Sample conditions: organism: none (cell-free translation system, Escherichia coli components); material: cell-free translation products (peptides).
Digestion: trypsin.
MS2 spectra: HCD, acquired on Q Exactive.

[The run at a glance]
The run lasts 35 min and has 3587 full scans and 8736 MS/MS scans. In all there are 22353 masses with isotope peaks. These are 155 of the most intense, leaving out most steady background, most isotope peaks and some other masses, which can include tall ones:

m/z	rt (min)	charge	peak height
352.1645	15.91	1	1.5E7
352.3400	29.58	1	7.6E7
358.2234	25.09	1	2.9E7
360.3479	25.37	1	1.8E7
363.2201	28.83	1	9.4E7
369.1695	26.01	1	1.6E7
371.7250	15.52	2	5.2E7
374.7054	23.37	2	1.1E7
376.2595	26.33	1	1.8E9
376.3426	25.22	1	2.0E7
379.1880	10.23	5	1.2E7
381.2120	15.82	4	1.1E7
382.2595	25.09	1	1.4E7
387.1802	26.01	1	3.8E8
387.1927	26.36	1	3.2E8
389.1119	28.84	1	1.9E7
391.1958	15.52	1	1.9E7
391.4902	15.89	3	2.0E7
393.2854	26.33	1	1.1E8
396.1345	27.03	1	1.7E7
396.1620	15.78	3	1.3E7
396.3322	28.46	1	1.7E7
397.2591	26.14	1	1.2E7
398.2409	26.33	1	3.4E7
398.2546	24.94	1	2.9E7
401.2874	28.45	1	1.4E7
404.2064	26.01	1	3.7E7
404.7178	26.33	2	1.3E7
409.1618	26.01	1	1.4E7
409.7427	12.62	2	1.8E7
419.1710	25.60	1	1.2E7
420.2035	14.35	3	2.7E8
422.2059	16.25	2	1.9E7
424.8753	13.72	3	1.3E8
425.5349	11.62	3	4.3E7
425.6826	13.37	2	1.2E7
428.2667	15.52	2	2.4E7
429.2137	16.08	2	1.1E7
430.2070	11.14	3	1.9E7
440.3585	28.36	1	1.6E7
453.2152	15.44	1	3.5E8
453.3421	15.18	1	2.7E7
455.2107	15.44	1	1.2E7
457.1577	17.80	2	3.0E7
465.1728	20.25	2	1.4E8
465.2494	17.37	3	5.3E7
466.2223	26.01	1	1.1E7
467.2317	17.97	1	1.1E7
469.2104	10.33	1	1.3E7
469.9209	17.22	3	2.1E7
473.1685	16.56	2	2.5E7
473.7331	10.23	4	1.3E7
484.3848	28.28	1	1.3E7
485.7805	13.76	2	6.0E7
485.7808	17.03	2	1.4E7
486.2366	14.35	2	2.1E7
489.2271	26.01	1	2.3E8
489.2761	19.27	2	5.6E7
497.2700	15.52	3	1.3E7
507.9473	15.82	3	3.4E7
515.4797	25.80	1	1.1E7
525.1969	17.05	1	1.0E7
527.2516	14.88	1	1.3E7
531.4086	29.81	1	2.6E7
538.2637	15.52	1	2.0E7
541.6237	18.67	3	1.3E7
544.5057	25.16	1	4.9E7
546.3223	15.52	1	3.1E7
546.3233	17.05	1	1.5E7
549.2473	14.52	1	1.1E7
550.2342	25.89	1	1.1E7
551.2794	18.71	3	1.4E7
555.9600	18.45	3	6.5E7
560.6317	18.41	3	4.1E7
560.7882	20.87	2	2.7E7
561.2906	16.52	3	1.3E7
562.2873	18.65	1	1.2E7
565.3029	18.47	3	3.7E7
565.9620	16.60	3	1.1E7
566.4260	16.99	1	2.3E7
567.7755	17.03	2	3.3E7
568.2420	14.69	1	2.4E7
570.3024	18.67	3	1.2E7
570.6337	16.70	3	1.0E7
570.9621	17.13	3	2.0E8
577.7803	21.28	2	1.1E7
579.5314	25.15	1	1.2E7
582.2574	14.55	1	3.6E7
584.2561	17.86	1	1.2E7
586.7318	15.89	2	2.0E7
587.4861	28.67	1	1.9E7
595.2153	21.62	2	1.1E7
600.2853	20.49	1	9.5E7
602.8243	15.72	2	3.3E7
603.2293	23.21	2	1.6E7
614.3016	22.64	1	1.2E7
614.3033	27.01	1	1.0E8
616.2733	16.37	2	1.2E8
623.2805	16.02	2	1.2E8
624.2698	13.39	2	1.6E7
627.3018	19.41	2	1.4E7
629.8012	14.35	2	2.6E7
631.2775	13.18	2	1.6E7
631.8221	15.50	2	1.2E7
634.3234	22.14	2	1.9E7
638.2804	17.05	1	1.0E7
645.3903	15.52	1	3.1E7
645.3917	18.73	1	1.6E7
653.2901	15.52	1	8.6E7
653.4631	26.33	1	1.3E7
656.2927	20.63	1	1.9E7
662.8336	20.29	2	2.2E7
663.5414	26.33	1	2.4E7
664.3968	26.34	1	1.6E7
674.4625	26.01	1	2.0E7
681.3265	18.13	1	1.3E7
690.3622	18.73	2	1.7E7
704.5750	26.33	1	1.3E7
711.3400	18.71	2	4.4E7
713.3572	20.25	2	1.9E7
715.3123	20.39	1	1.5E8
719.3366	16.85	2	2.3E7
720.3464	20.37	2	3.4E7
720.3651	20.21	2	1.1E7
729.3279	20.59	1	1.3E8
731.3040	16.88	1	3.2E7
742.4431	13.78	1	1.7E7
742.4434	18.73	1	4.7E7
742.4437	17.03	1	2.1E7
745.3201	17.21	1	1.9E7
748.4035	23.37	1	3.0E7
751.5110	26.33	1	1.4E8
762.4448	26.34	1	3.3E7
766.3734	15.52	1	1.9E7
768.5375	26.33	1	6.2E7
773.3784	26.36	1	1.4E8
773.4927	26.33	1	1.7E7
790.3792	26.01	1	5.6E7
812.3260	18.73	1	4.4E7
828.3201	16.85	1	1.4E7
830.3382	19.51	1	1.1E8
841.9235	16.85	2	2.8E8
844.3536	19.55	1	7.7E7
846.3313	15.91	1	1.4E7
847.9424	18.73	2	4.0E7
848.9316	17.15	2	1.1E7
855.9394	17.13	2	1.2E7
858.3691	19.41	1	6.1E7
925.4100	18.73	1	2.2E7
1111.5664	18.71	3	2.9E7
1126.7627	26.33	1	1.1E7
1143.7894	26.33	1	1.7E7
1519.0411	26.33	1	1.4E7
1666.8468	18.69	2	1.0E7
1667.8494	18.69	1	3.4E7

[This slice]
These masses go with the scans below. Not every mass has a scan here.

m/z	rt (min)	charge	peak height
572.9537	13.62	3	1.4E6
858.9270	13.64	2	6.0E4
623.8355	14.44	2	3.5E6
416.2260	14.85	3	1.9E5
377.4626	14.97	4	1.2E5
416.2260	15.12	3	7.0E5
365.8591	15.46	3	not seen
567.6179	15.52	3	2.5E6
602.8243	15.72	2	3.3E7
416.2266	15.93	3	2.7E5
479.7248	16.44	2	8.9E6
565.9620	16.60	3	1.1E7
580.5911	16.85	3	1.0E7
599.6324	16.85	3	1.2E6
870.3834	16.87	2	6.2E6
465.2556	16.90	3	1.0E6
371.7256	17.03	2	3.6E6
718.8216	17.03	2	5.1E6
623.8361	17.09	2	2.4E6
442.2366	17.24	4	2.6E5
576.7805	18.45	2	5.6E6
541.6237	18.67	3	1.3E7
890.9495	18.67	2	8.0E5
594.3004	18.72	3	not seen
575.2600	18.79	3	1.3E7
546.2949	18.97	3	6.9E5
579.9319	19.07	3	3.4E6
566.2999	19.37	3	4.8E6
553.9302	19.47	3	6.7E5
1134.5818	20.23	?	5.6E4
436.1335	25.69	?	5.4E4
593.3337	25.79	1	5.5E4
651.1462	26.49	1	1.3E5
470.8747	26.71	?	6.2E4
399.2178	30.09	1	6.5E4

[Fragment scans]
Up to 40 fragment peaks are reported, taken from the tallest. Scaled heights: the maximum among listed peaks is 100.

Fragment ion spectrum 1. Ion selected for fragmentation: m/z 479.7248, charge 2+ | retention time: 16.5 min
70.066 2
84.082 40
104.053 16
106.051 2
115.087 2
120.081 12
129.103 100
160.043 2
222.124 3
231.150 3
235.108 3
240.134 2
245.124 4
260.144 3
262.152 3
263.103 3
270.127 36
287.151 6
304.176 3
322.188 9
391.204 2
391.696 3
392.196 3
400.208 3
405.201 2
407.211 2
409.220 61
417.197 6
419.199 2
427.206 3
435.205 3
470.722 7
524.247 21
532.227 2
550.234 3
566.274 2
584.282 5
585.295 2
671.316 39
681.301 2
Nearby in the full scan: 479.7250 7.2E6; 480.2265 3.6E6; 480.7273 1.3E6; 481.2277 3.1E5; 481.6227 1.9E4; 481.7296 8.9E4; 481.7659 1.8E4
Annotation:
671.316,y5
400.208,y6++
160.043,b1
435.205,b3
550.234,b4
129.103,y1-H2O
391.204,y3-H2O
391.696,y6-NH3++
270.127,b2-H2O
417.197,b3-H2O
532.227,b4-H2O
260.144,a2
407.211,a3
470.722,parent-H2O++
84.082,K-NH3 immonium
104.053,M immonium
120.081,F immonium
Candidate peptides:
* [Formyl]-MKFDFDK [80%]

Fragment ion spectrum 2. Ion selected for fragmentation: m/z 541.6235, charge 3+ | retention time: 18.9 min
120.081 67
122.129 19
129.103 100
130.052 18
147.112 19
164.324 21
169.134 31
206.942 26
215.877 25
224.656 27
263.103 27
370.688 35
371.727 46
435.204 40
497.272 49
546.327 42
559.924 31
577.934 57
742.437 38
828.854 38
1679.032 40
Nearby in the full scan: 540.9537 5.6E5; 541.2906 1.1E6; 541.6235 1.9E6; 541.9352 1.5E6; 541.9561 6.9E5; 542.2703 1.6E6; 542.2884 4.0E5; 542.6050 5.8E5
Annotation:
147.112,y1
546.327,y5
742.437,y7
371.727,y7++
129.103,y1-H2O
497.272,internal PVGKD
120.081,F immonium
Candidate peptides:
* KFDFDNLPVGKDVK via the M+1 peak [60%]

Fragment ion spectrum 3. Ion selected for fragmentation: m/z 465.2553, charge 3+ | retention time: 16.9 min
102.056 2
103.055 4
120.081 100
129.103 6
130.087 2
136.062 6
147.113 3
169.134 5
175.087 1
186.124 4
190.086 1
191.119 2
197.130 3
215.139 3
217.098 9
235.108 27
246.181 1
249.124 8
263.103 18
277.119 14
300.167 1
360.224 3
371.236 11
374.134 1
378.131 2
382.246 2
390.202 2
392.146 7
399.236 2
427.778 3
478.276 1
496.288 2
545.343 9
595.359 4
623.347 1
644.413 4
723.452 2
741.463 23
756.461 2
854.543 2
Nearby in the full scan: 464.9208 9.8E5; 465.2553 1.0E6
Annotation:
147.113,y1
246.181,y2
623.347,y10++
263.103,b2
129.103,y1-H2O
130.087,y1-NH3
235.108,a2
378.131,internal DFD
496.288,internal LPWV
120.081,F immonium
Candidate peptides:
* FDFDLILPWVK via the M+1 peak [35%]

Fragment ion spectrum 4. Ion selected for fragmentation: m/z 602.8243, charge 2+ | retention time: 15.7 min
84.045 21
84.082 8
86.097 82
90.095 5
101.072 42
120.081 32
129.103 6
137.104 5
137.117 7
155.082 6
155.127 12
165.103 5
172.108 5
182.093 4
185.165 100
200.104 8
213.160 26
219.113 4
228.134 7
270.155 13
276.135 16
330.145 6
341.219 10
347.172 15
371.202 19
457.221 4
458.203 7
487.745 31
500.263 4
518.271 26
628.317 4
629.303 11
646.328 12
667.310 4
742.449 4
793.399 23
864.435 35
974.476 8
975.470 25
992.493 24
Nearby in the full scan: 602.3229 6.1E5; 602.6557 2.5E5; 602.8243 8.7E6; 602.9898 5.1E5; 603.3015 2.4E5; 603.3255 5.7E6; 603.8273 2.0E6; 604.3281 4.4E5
Annotation:
742.449,y7
129.103,y1-H2O
84.082,K-NH3 immonium
86.097,L/I immonium
120.081,F immonium
Candidate peptides:
* SFDLPVGKDVK [45%]

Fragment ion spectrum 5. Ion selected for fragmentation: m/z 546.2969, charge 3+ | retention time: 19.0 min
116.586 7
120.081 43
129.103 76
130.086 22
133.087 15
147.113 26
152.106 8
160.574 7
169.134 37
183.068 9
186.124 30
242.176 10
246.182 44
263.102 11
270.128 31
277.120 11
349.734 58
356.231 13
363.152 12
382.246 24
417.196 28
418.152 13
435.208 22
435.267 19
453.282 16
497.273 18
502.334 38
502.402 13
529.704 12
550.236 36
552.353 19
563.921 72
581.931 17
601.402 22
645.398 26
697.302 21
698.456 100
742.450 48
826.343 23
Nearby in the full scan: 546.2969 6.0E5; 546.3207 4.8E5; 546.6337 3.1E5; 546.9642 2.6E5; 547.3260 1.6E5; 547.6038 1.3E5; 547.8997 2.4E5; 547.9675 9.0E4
Annotation:
147.113,y1
246.182,y2
645.398,y6
742.450,y7
129.103,y1-H2O
130.086,y1-NH3
120.081,F immonium
Candidate peptides:
* KFDFDQLPVGKDVK via the M+1 peak [85%]

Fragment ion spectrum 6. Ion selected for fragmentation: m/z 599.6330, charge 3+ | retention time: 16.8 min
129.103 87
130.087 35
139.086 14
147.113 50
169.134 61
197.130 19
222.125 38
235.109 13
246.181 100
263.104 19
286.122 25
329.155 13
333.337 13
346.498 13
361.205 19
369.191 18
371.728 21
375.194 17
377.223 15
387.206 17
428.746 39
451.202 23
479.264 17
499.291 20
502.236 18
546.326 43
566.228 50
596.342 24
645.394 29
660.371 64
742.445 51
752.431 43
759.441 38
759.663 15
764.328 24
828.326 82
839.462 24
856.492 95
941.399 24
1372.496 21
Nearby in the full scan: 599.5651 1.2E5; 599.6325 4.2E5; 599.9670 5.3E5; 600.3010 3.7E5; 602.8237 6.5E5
Annotation:
147.113,y1
246.181,y2
361.205,y3
546.326,y5
645.394,y6
742.445,y7
371.728,y7++
856.492,y8
428.746,y8++
451.202,b3
566.228,b4
828.326,b6
941.399,b7
129.103,y1-H2O
130.087,y1-NH3
839.462,y8-NH3
286.122,b2-H2O
387.206,b3-CH4SO
764.328,b6-CH4SO
169.134,internal PV-CO
197.130,internal PV
235.109,internal FD-CO
263.104,internal FD
596.342,internal PVGKDV
Candidate peptides:
* [Formyl]-M[Oxidation]KFDFDLNPVGKDVK [45%]
* [Formyl]-M[Oxidation]KFDFDNLPVGKDVK [30%]

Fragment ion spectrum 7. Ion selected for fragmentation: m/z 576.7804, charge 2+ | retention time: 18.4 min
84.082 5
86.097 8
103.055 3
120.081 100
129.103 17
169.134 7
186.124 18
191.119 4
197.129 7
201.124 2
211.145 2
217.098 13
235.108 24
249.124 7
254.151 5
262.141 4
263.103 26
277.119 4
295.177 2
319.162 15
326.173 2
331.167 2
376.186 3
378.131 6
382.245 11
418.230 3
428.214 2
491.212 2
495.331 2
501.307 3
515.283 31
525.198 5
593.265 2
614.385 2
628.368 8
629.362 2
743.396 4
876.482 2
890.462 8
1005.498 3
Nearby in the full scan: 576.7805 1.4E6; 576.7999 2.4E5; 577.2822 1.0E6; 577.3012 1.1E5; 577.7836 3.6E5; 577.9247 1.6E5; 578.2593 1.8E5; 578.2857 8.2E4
Annotation:
262.141,y2
319.162,y3
418.230,y4
515.283,y5
628.368,y6
743.396,y7
890.462,y8
1005.498,y9
263.103,b2
525.198,b4
235.108,a2
169.134,internal PV-CO
186.124,internal GK
197.129,internal PV
211.145,internal LP
254.151,internal PVG
326.173,internal DLP
376.186,internal FDL
378.131,internal DFD
382.245,internal PVGK
491.212,internal DFDL
84.082,K-NH3 immonium
86.097,L/I immonium
120.081,F immonium
Candidate peptides:
* FDFDLPVGKD [99%]

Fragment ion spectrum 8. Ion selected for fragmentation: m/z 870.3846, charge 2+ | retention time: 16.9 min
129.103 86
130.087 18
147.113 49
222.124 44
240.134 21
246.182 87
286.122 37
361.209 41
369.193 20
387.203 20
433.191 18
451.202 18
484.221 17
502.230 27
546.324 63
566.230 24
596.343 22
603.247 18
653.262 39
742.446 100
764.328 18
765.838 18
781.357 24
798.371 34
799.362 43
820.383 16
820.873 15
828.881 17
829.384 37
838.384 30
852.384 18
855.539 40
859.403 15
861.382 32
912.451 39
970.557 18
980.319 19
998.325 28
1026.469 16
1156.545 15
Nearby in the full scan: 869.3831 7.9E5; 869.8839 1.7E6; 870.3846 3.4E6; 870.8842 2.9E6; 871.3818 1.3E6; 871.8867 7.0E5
Annotation:
147.113,y1
912.451,y8
451.202,b3
566.230,b4
129.103,y1-H2O
130.087,y1-NH3
1156.545,y10-H2O
240.134,b2-CH4SO
286.122,b2-H2O
387.203,b3-CH4SO
433.191,b3-H2O
502.230,b4-CH4SO
764.328,b6-CH4SO
838.384,parent-CH4SO++
861.382,parent-H2O++
Candidate peptides:
* [Formyl]-M[Oxidation]KFDFDYFDSPVGK [40%]

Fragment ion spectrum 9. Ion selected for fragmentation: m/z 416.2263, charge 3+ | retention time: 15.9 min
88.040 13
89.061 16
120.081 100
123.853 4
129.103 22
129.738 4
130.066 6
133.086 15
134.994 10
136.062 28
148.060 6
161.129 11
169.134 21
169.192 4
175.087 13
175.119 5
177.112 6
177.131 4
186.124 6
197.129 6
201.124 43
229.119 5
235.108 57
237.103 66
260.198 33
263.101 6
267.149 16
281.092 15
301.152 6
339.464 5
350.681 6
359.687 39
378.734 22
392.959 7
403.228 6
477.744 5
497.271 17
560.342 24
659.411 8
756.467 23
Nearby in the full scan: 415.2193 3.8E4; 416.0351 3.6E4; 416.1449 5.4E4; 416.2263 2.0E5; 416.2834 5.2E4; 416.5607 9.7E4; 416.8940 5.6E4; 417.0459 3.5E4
Annotation: nothing assigned
Candidate peptides: no peptide assigned

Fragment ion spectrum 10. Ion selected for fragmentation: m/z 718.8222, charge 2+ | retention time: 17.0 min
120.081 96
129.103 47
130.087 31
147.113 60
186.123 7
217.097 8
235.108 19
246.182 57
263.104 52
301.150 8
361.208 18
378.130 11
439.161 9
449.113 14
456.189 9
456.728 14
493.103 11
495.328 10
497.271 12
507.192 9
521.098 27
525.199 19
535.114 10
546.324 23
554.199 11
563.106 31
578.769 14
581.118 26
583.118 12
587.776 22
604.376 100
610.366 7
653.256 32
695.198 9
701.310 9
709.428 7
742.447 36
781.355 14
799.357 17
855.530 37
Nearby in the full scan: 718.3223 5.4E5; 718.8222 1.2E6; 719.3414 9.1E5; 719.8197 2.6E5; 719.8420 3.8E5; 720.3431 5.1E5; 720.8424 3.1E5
Annotation:
147.113,y1
246.182,y2
361.208,y3
546.324,y5
742.447,y7
587.776,y11++
263.104,b2
378.130,b3
129.103,y1-H2O
130.087,y1-NH3
235.108,a2
186.123,internal GK
301.150,internal GKD
497.271,internal PVGKD
120.081,F immonium
Candidate peptides:
* DFDDDSPVGKDVK [90%]

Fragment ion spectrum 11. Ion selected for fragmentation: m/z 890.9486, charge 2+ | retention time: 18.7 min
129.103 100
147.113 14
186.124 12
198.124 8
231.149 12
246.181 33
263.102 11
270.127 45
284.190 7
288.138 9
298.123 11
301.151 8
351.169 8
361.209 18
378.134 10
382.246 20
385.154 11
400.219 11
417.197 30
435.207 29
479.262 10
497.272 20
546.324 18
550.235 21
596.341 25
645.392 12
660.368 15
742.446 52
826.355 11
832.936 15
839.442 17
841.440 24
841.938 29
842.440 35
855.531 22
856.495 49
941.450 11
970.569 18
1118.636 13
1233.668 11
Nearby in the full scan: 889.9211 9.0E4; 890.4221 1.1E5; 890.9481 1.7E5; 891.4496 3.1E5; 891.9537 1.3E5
Annotation:
147.113,y1
246.181,y2
361.209,y3
546.324,y5
645.392,y6
742.446,y7
855.531,y8
288.138,b2
435.207,b3
550.235,b4
129.103,y1-H2O
270.127,b2-H2O
417.197,b3-H2O
301.151,internal GKD
382.246,internal PVGK
400.219,internal VGKD
497.272,internal PVGKD
596.341,internal PVGKDV
Candidate peptides:
* [Formyl]-MKFDFDNLPVGKDVK [85%]

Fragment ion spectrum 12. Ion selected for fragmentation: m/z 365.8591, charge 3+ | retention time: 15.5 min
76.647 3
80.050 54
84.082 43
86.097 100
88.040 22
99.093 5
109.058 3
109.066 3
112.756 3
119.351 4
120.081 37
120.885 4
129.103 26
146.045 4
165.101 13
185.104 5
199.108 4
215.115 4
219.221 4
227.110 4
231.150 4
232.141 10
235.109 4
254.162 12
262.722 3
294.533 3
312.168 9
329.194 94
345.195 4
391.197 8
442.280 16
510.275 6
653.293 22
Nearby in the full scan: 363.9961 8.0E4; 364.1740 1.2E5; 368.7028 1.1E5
Annotation:
232.141,y2
329.194,y3
165.101,y3++
442.280,y4
391.197,b3
653.293,b5
510.275,b8++
215.115,y2-NH3
312.168,y3-NH3
254.162,internal PR
84.082,K-NH3 immonium
86.097,L/I immonium
88.040,D immonium
120.081,F immonium
Candidate peptides:
* KFDFDLPRG via the M+1 peak [85%]

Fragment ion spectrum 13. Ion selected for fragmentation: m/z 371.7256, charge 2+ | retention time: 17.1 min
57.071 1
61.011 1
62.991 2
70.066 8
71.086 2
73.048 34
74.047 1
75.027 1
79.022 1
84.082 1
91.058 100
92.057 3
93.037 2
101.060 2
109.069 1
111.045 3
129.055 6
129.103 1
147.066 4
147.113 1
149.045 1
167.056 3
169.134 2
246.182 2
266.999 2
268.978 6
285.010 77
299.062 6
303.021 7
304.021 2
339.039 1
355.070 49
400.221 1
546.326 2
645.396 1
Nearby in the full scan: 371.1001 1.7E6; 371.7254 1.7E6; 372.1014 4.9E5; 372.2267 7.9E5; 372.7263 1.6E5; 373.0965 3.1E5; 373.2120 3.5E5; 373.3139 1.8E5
Compared with scan 10, the neutral mass is about 694.19 Da lighter. Shared peaks include that scan's y1, y2 and y5.
Annotation:
147.113,y1
246.182,y2
546.326,y5
645.396,y6
129.103,y1-H2O
169.134,a2
70.066,P immonium
84.082,K-NH3 immonium
Candidate peptides:
* PVGKDVK [60%]

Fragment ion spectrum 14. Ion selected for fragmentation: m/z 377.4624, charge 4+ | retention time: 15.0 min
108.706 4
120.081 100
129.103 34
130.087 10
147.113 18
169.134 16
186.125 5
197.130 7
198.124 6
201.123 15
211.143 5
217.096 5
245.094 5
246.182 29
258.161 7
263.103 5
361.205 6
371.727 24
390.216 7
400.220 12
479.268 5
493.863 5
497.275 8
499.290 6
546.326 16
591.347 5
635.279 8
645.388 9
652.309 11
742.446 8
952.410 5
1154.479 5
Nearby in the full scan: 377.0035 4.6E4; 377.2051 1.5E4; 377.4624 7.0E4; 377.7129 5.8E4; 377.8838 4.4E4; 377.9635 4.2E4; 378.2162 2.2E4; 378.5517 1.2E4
Annotation:
147.113,y1
246.182,y2
129.103,y1-H2O
130.087,y1-NH3
258.161,b2-H2O
635.279,b5-H2O
211.143,internal LP
263.103,internal FD
120.081,F immonium
Candidate peptides:
* KFDFDVILPWVK [60%]

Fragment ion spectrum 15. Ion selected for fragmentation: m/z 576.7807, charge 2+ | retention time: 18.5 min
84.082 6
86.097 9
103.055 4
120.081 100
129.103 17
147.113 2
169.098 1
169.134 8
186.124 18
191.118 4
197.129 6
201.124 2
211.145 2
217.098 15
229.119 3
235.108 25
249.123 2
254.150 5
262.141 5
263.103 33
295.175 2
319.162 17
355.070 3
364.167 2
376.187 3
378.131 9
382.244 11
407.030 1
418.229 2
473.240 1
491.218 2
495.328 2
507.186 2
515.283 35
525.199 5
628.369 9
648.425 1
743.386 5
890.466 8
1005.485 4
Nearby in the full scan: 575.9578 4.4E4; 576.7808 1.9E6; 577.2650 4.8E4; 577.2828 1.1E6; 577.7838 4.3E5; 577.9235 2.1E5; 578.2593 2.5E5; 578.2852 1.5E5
Same precursor as scan 7 and at about the same time. The peaks in common include scan 7's y2, y3, y4, y5, y6, y7, y8 and y9.
Annotation:
262.141,y2
319.162,y3
418.229,y4
515.283,y5
628.369,y6
743.386,y7
890.466,y8
1005.485,y9
263.103,b2
525.199,b4
507.186,b4-H2O
235.108,a2
169.134,internal PV-CO
186.124,internal GK
197.129,internal PV
201.124,internal DL-CO
211.145,internal LP
229.119,internal DL
254.150,internal PVG
376.187,internal FDL
378.131,internal DFD
382.244,internal PVGK
473.240,internal FDLP
491.218,internal DFDL
84.082,K-NH3 immonium
86.097,L/I immonium
120.081,F immonium
Candidate peptides:
* FDFDLPVGKD [98%]

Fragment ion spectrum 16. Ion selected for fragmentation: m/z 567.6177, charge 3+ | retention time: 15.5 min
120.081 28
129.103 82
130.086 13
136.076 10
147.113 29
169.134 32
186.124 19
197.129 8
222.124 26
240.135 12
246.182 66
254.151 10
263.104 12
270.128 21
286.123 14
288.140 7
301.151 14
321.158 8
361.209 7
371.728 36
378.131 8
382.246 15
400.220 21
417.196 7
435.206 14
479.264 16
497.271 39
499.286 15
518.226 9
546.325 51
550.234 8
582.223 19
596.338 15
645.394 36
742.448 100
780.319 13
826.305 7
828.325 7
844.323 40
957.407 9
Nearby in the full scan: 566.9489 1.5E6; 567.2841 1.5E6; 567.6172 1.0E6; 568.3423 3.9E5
Annotation:
147.113,y1
246.182,y2
361.209,y3
546.325,y5
645.394,y6
742.448,y7
371.728,y7++
263.104,b2
582.223,b5
844.323,b7
957.407,b8
129.103,y1-H2O
130.086,y1-NH3
826.305,b7-H2O
169.134,internal PV-CO
186.124,internal GK
197.129,internal PV
254.151,internal PVG
301.151,internal GKD
378.131,internal DFD
382.246,internal PVGK
400.220,internal VGKD
497.271,internal PVGKD
120.081,F immonium
Candidate peptides:
* FDFDGFDLPVGKDVK via the M+2 peak [99%]

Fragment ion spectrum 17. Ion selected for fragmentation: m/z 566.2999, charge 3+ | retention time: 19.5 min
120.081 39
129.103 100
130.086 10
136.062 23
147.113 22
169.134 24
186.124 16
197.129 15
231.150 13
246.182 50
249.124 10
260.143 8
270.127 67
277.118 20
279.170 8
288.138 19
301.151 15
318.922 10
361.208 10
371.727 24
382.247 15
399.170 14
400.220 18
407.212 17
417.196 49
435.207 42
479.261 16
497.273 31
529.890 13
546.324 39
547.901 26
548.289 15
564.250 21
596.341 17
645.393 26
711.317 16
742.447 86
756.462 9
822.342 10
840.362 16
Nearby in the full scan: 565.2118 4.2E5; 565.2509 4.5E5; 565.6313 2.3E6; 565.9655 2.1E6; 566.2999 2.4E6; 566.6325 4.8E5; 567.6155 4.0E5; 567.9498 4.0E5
Annotation:
147.113,y1
246.182,y2
361.208,y3
546.324,y5
645.393,y6
742.447,y7
371.727,y7++
260.143,b2
407.212,b3
129.103,y1-H2O
130.086,y1-NH3
301.151,internal GKD
382.247,internal PVGK
400.220,internal VGKD
497.273,internal PVGKD
596.341,internal PVGKDV
120.081,F immonium
Candidate peptides:
* MKFDFDGLPVGKDVK via the M+1 peak [99%]

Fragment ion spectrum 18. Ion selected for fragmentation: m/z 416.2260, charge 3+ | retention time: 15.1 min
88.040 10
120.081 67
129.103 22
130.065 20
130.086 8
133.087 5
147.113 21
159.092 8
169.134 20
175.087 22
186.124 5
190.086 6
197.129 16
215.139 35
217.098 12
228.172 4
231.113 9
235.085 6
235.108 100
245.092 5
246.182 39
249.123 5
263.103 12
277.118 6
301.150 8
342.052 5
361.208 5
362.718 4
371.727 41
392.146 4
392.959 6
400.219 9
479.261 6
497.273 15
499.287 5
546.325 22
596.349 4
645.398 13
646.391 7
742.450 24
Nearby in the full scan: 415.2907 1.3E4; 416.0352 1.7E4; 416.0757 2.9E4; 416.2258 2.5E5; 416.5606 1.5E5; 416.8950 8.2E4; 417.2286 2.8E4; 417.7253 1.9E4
Annotation:
147.113,y1
246.182,y2
361.208,y3
546.325,y5
645.398,y6
742.450,y7
371.727,y7++
263.103,b2
392.146,b3
129.103,y1-H2O
130.086,y1-NH3
228.172,y2-H2O
362.718,y7-H2O++
245.092,b2-H2O
235.108,a2
169.134,internal PV-CO
186.124,internal GK
197.129,internal PV
301.150,internal GKD
400.219,internal VGKD
497.273,internal PVGKD
88.040,D immonium
120.081,F immonium
Candidate peptides:
* FDELPVGKDVK [99%]

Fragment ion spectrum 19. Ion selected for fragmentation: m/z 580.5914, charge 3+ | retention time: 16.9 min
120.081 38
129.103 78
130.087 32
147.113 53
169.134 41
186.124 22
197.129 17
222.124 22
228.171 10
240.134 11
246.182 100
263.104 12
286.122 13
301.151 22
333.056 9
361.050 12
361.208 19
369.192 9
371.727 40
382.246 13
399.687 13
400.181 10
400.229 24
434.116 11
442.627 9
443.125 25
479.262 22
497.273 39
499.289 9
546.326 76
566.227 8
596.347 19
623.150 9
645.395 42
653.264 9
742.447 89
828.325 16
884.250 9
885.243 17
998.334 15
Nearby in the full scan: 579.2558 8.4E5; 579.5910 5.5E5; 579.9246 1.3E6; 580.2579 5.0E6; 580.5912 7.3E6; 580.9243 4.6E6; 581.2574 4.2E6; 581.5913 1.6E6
Annotation:
147.113,y1
566.227,b4
828.325,b6
129.103,y1-H2O
130.087,y1-NH3
186.124,y2-H2O
382.246,y4-H2O
240.134,b2-CH4SO
286.122,b2-H2O
120.081,F immonium
Candidate peptides:
* [Formyl]-M[Oxidation]KFDFDYFDSPVGK [40%]

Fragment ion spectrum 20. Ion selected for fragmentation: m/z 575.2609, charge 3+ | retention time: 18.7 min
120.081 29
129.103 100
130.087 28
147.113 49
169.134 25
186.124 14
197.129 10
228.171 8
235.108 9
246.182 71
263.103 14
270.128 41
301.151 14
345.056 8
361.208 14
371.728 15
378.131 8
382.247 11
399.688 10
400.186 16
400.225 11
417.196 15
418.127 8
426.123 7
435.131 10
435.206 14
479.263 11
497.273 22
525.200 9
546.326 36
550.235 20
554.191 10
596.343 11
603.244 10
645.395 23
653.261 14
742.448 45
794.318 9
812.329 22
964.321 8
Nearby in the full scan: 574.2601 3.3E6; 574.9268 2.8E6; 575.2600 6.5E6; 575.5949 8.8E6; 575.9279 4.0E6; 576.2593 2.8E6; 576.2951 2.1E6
Annotation:
147.113,y1
435.206,b3
550.235,b4
812.329,b6
129.103,y1-H2O
130.087,y1-NH3
186.124,y2-H2O
382.247,y4-H2O
270.128,b2-H2O
417.196,b3-H2O
794.318,b6-H2O
378.131,internal DFD
525.200,internal FDFD
120.081,F immonium
Candidate peptides:
* [Formyl]-MKFDFDYFDSPVGK [40%]

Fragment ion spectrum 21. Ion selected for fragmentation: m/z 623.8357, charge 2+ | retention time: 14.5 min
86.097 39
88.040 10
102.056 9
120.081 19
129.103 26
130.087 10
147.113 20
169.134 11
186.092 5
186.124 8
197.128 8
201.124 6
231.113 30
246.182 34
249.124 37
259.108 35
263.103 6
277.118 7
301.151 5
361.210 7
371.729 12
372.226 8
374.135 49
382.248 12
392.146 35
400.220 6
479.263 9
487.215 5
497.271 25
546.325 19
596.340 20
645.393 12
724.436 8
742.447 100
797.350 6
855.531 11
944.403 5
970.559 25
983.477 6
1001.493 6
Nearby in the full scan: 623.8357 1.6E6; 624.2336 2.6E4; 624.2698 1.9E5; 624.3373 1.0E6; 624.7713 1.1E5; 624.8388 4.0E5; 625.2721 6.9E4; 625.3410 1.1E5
Annotation: nothing assigned
Candidate peptides: no reliable match

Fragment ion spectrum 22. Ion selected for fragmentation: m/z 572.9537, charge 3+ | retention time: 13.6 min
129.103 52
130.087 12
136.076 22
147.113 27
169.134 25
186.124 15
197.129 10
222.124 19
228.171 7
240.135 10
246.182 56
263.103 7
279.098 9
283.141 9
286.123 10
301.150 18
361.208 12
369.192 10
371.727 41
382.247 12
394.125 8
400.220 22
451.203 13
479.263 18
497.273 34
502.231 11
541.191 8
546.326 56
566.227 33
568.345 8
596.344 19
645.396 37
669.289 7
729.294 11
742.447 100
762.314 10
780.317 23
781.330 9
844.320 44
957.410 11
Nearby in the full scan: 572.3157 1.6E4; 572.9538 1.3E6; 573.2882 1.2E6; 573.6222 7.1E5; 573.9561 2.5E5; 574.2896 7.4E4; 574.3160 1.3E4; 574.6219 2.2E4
Annotation:
147.113,y1
246.182,y2
361.208,y3
546.326,y5
645.396,y6
742.447,y7
371.727,y7++
263.103,b2
129.103,y1-H2O
130.087,y1-NH3
228.171,y2-H2O
169.134,internal PV-CO
186.124,internal GK
197.129,internal PV
301.150,internal GKD
382.247,internal PVGK
400.220,internal VGKD
497.273,internal PVGKD
596.344,internal PVGKDV
Candidate peptides:
* FDFDVFDSPVGKDVK via the M+2 peak [95%]

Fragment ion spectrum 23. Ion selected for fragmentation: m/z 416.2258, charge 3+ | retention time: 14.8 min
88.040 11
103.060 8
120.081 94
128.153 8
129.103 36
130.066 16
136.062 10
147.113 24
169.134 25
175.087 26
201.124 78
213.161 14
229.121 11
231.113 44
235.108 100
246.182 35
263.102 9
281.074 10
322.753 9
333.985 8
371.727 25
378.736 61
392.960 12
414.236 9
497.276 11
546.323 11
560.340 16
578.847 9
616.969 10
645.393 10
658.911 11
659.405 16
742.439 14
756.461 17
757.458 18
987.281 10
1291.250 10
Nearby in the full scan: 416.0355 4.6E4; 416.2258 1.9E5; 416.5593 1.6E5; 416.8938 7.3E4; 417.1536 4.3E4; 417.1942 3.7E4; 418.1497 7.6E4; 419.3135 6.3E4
Annotation:
147.113,y1
246.182,y2
560.340,y5
659.405,y6
756.461,y7
378.736,y7++
263.102,b2
129.103,y1-H2O
88.040,a1
235.108,a2
414.236,internal VGKD[Methyl]
120.081,F immonium
Candidate peptides:
* DFDLPVGKD[Methyl]VK [70%]
* DFDLPVGK[Methyl]DVK [15%]

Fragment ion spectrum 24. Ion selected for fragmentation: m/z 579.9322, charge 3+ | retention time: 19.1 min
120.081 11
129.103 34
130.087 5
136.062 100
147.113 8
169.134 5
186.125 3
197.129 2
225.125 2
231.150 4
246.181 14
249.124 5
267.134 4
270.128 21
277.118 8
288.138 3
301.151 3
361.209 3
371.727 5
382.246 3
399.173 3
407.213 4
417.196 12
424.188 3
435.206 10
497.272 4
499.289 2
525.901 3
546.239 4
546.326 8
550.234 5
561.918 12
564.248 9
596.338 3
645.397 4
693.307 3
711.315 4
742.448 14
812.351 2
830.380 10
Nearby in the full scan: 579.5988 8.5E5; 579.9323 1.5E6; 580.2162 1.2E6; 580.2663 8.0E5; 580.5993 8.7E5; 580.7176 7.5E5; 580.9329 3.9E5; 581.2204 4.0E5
Annotation:
147.113,y1
564.248,b4
711.315,b5
129.103,y1-H2O
130.087,y1-NH3
186.125,y2-H2O
382.246,y4-H2O
546.239,b4-H2O
693.307,b5-H2O
120.081,F immonium
Candidate peptides:
* [Acetyl]-MKFDFDYFDSPVGK [35%]

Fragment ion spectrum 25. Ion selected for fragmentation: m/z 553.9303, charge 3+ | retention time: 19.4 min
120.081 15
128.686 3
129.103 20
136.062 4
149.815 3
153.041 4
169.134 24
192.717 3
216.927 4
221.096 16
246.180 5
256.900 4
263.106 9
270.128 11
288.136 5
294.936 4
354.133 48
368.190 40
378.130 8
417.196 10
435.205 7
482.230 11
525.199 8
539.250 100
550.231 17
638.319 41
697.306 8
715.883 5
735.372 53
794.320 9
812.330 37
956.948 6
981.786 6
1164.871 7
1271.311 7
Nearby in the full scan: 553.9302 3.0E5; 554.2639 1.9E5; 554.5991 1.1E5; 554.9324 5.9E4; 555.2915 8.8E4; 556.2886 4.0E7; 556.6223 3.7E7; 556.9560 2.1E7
Annotation:
288.136,b2
435.205,b3
550.231,b4
697.306,b5
812.330,b6
129.103,y1-H2O
270.128,b2-H2O
417.196,b3-H2O
794.320,b6-H2O
378.130,internal DFD
525.199,internal FDFD
120.081,F immonium
Candidate peptides:
* [Formyl]-MKFDFDVFDSPVGK [40%]

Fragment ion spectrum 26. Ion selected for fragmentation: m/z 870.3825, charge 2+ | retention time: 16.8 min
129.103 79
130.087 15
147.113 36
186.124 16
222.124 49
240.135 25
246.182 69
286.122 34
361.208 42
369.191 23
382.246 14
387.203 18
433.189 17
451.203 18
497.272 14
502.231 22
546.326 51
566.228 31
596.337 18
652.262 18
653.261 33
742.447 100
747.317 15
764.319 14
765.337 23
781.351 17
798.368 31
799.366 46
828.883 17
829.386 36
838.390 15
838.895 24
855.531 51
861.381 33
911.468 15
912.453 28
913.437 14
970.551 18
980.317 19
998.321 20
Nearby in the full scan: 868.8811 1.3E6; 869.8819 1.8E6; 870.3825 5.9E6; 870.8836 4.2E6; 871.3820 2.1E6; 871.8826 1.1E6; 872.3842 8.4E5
Annotation:
147.113,y1
912.453,y8
451.203,b3
566.228,b4
129.103,y1-H2O
130.087,y1-NH3
186.124,y2-H2O
382.246,y4-H2O
240.135,b2-CH4SO
286.122,b2-H2O
387.203,b3-CH4SO
433.189,b3-H2O
502.231,b4-CH4SO
838.390,parent-CH4SO++
861.381,parent-H2O++
838.895,parent-CH4SO++ iso1
Candidate peptides:
* [Formyl]-M[Oxidation]KFDFDYFDSPVGK [40%]

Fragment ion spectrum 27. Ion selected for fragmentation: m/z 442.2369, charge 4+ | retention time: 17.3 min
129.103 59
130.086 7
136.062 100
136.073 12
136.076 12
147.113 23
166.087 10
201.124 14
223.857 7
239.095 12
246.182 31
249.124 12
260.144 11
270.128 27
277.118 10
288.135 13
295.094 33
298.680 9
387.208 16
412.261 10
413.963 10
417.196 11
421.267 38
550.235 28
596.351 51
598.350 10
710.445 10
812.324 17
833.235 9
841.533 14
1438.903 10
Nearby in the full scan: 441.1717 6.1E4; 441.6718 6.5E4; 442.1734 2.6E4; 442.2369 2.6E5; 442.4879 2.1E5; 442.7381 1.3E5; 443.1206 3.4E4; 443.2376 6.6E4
Annotation:
147.113,y1
246.182,y2
288.135,b2
550.235,b4
812.324,b6
129.103,y1-H2O
130.086,y1-NH3
270.128,b2-H2O
417.196,b3-H2O
260.144,a2
Candidate peptides:
* [Formyl]-MKFDFDVLPVGKDVK [40%]

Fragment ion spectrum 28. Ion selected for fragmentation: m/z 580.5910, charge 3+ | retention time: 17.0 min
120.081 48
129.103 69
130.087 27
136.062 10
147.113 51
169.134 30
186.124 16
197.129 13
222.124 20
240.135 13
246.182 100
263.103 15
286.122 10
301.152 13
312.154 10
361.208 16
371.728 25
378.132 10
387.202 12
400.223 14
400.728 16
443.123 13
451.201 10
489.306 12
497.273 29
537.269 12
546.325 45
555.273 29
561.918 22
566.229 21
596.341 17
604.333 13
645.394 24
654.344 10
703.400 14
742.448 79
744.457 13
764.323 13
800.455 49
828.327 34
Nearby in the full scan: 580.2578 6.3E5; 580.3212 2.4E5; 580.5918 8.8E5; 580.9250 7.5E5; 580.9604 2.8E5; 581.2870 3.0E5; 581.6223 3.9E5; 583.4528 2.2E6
Annotation:
147.113,y1
451.201,b3
566.229,b4
828.327,b6
129.103,y1-H2O
130.087,y1-NH3
186.124,y2-H2O
240.135,b2-CH4SO
286.122,b2-H2O
387.202,b3-CH4SO
764.323,b6-CH4SO
378.132,internal DFD
120.081,F immonium
Candidate peptides:
* [Formyl]-M[Oxidation]KFDFDYFDSPVGK [40%]

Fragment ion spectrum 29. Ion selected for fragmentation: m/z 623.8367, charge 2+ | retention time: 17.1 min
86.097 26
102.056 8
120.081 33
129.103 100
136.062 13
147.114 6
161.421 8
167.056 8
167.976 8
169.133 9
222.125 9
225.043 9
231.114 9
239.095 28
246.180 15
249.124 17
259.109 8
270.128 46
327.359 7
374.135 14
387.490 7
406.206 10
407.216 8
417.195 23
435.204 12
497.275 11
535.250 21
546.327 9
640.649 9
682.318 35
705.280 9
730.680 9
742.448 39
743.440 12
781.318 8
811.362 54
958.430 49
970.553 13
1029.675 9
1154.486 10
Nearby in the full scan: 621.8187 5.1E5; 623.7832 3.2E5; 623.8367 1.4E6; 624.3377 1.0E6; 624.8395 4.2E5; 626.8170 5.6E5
Same neutral mass as scan 18, in a different charge state, but 2 min later. Shared peaks include scan 18's y1, y2, y5 and y7.
Annotation:
147.114,y1
246.180,y2
546.327,y5
742.448,y7
129.103,y1-H2O
374.135,b3-H2O
86.097,L/I immonium
102.056,E immonium
120.081,F immonium
Candidate peptides:
* FDELPVGKDVK [80%]

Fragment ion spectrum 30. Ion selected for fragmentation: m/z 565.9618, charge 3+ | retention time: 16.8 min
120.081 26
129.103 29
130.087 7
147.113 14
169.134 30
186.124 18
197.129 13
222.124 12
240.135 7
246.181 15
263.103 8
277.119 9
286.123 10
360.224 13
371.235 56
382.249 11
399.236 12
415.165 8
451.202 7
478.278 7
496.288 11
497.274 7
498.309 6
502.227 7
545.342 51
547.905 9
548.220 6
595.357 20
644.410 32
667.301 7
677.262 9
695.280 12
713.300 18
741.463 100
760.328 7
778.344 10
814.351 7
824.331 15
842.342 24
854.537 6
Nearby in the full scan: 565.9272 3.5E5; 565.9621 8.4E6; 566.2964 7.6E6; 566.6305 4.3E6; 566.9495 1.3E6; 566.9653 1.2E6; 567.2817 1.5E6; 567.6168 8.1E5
Annotation:
147.113,y1
246.181,y2
451.202,b3
713.300,b5
129.103,y1-H2O
130.087,y1-NH3
240.135,b2-CH4SO
286.123,b2-H2O
502.227,b4-CH4SO
548.220,b4-H2O
695.280,b5-H2O
120.081,F immonium
Candidate peptides:
* [Formyl]-M[Oxidation]KFDFDLILPWVK [35%]
* FDFDELISISPWVK [5%]

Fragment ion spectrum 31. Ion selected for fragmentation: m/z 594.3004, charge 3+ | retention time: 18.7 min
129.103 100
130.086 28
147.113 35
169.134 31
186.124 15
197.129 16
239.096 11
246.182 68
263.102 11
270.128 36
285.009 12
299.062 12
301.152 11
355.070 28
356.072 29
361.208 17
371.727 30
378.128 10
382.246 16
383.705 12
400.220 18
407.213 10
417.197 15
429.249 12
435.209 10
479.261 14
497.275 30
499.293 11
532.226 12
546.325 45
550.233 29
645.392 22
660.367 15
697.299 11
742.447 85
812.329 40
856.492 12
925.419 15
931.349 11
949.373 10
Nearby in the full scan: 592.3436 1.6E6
The same neutral mass as scan 11, in a different charge state and at about the same time. Shared peaks include that scan's b3, b4, y1, y2, y3, y5, y6 and y7.
Annotation:
147.113,y1
246.182,y2
361.208,y3
546.325,y5
645.392,y6
742.447,y7
371.727,y7++
435.209,b3
550.233,b4
697.299,b5
812.329,b6
129.103,y1-H2O
130.086,y1-NH3
270.128,b2-H2O
417.197,b3-H2O
532.226,b4-H2O
407.213,a3
169.134,internal PV-CO
186.124,internal GK
197.129,internal PV
263.102,internal FD
301.152,internal GKD
378.128,internal DFD
382.246,internal PVGK
400.220,internal VGKD
497.275,internal PVGKD
Candidate peptides:
* [Formyl]-MKFDFDNLPVGKDVK [80%]

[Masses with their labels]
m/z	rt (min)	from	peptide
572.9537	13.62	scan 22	FDFDVFDSPVGKDVK via the M+2 peak
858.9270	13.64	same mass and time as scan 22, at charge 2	FDFDVFDSPVGKDVK via the M+2 peak
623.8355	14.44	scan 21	not assigned
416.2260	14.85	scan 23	DFDLPVGKD[Methyl]VK (site uncertain)
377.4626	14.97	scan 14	KFDFDVILPWVK (uncertain)
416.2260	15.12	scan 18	FDELPVGKDVK
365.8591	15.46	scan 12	KFDFDLPRG via the M+1 peak
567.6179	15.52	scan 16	FDFDGFDLPVGKDVK via the M+2 peak
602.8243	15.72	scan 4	SFDLPVGKDVK (only a guess)
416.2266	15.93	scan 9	not assigned
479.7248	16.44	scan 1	[Formyl]-MKFDFDK (uncertain)
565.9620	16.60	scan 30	[Formyl]-M[Oxidation]KFDFDLILPWVK (only a guess)
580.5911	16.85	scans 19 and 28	[Formyl]-M[Oxidation]KFDFDYFDSPVGK (only a guess)
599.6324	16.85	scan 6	[Formyl]-M[Oxidation]KFDFDLNPVGKDVK (only a guess)
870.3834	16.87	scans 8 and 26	[Formyl]-M[Oxidation]KFDFDYFDSPVGK (only a guess)
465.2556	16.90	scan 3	FDFDLILPWVK via the M+1 peak (only a guess)
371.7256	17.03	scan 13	PVGKDVK (uncertain)
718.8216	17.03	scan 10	DFDDDSPVGKDVK
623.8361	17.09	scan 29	FDELPVGKDVK (uncertain)
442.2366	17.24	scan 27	[Formyl]-MKFDFDVLPVGKDVK (only a guess)
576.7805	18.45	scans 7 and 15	FDFDLPVGKD
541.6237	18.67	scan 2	KFDFDNLPVGKDVK via the M+1 peak (uncertain)
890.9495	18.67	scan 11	[Formyl]-MKFDFDNLPVGKDVK
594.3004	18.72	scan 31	[Formyl]-MKFDFDNLPVGKDVK (uncertain)
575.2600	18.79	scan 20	[Formyl]-MKFDFDYFDSPVGK (only a guess)
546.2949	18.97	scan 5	KFDFDQLPVGKDVK via the M+1 peak
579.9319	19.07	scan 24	[Acetyl]-MKFDFDYFDSPVGK (only a guess)
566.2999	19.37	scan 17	MKFDFDGLPVGKDVK via the M+1 peak
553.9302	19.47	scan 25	[Formyl]-MKFDFDVFDSPVGK (only a guess)
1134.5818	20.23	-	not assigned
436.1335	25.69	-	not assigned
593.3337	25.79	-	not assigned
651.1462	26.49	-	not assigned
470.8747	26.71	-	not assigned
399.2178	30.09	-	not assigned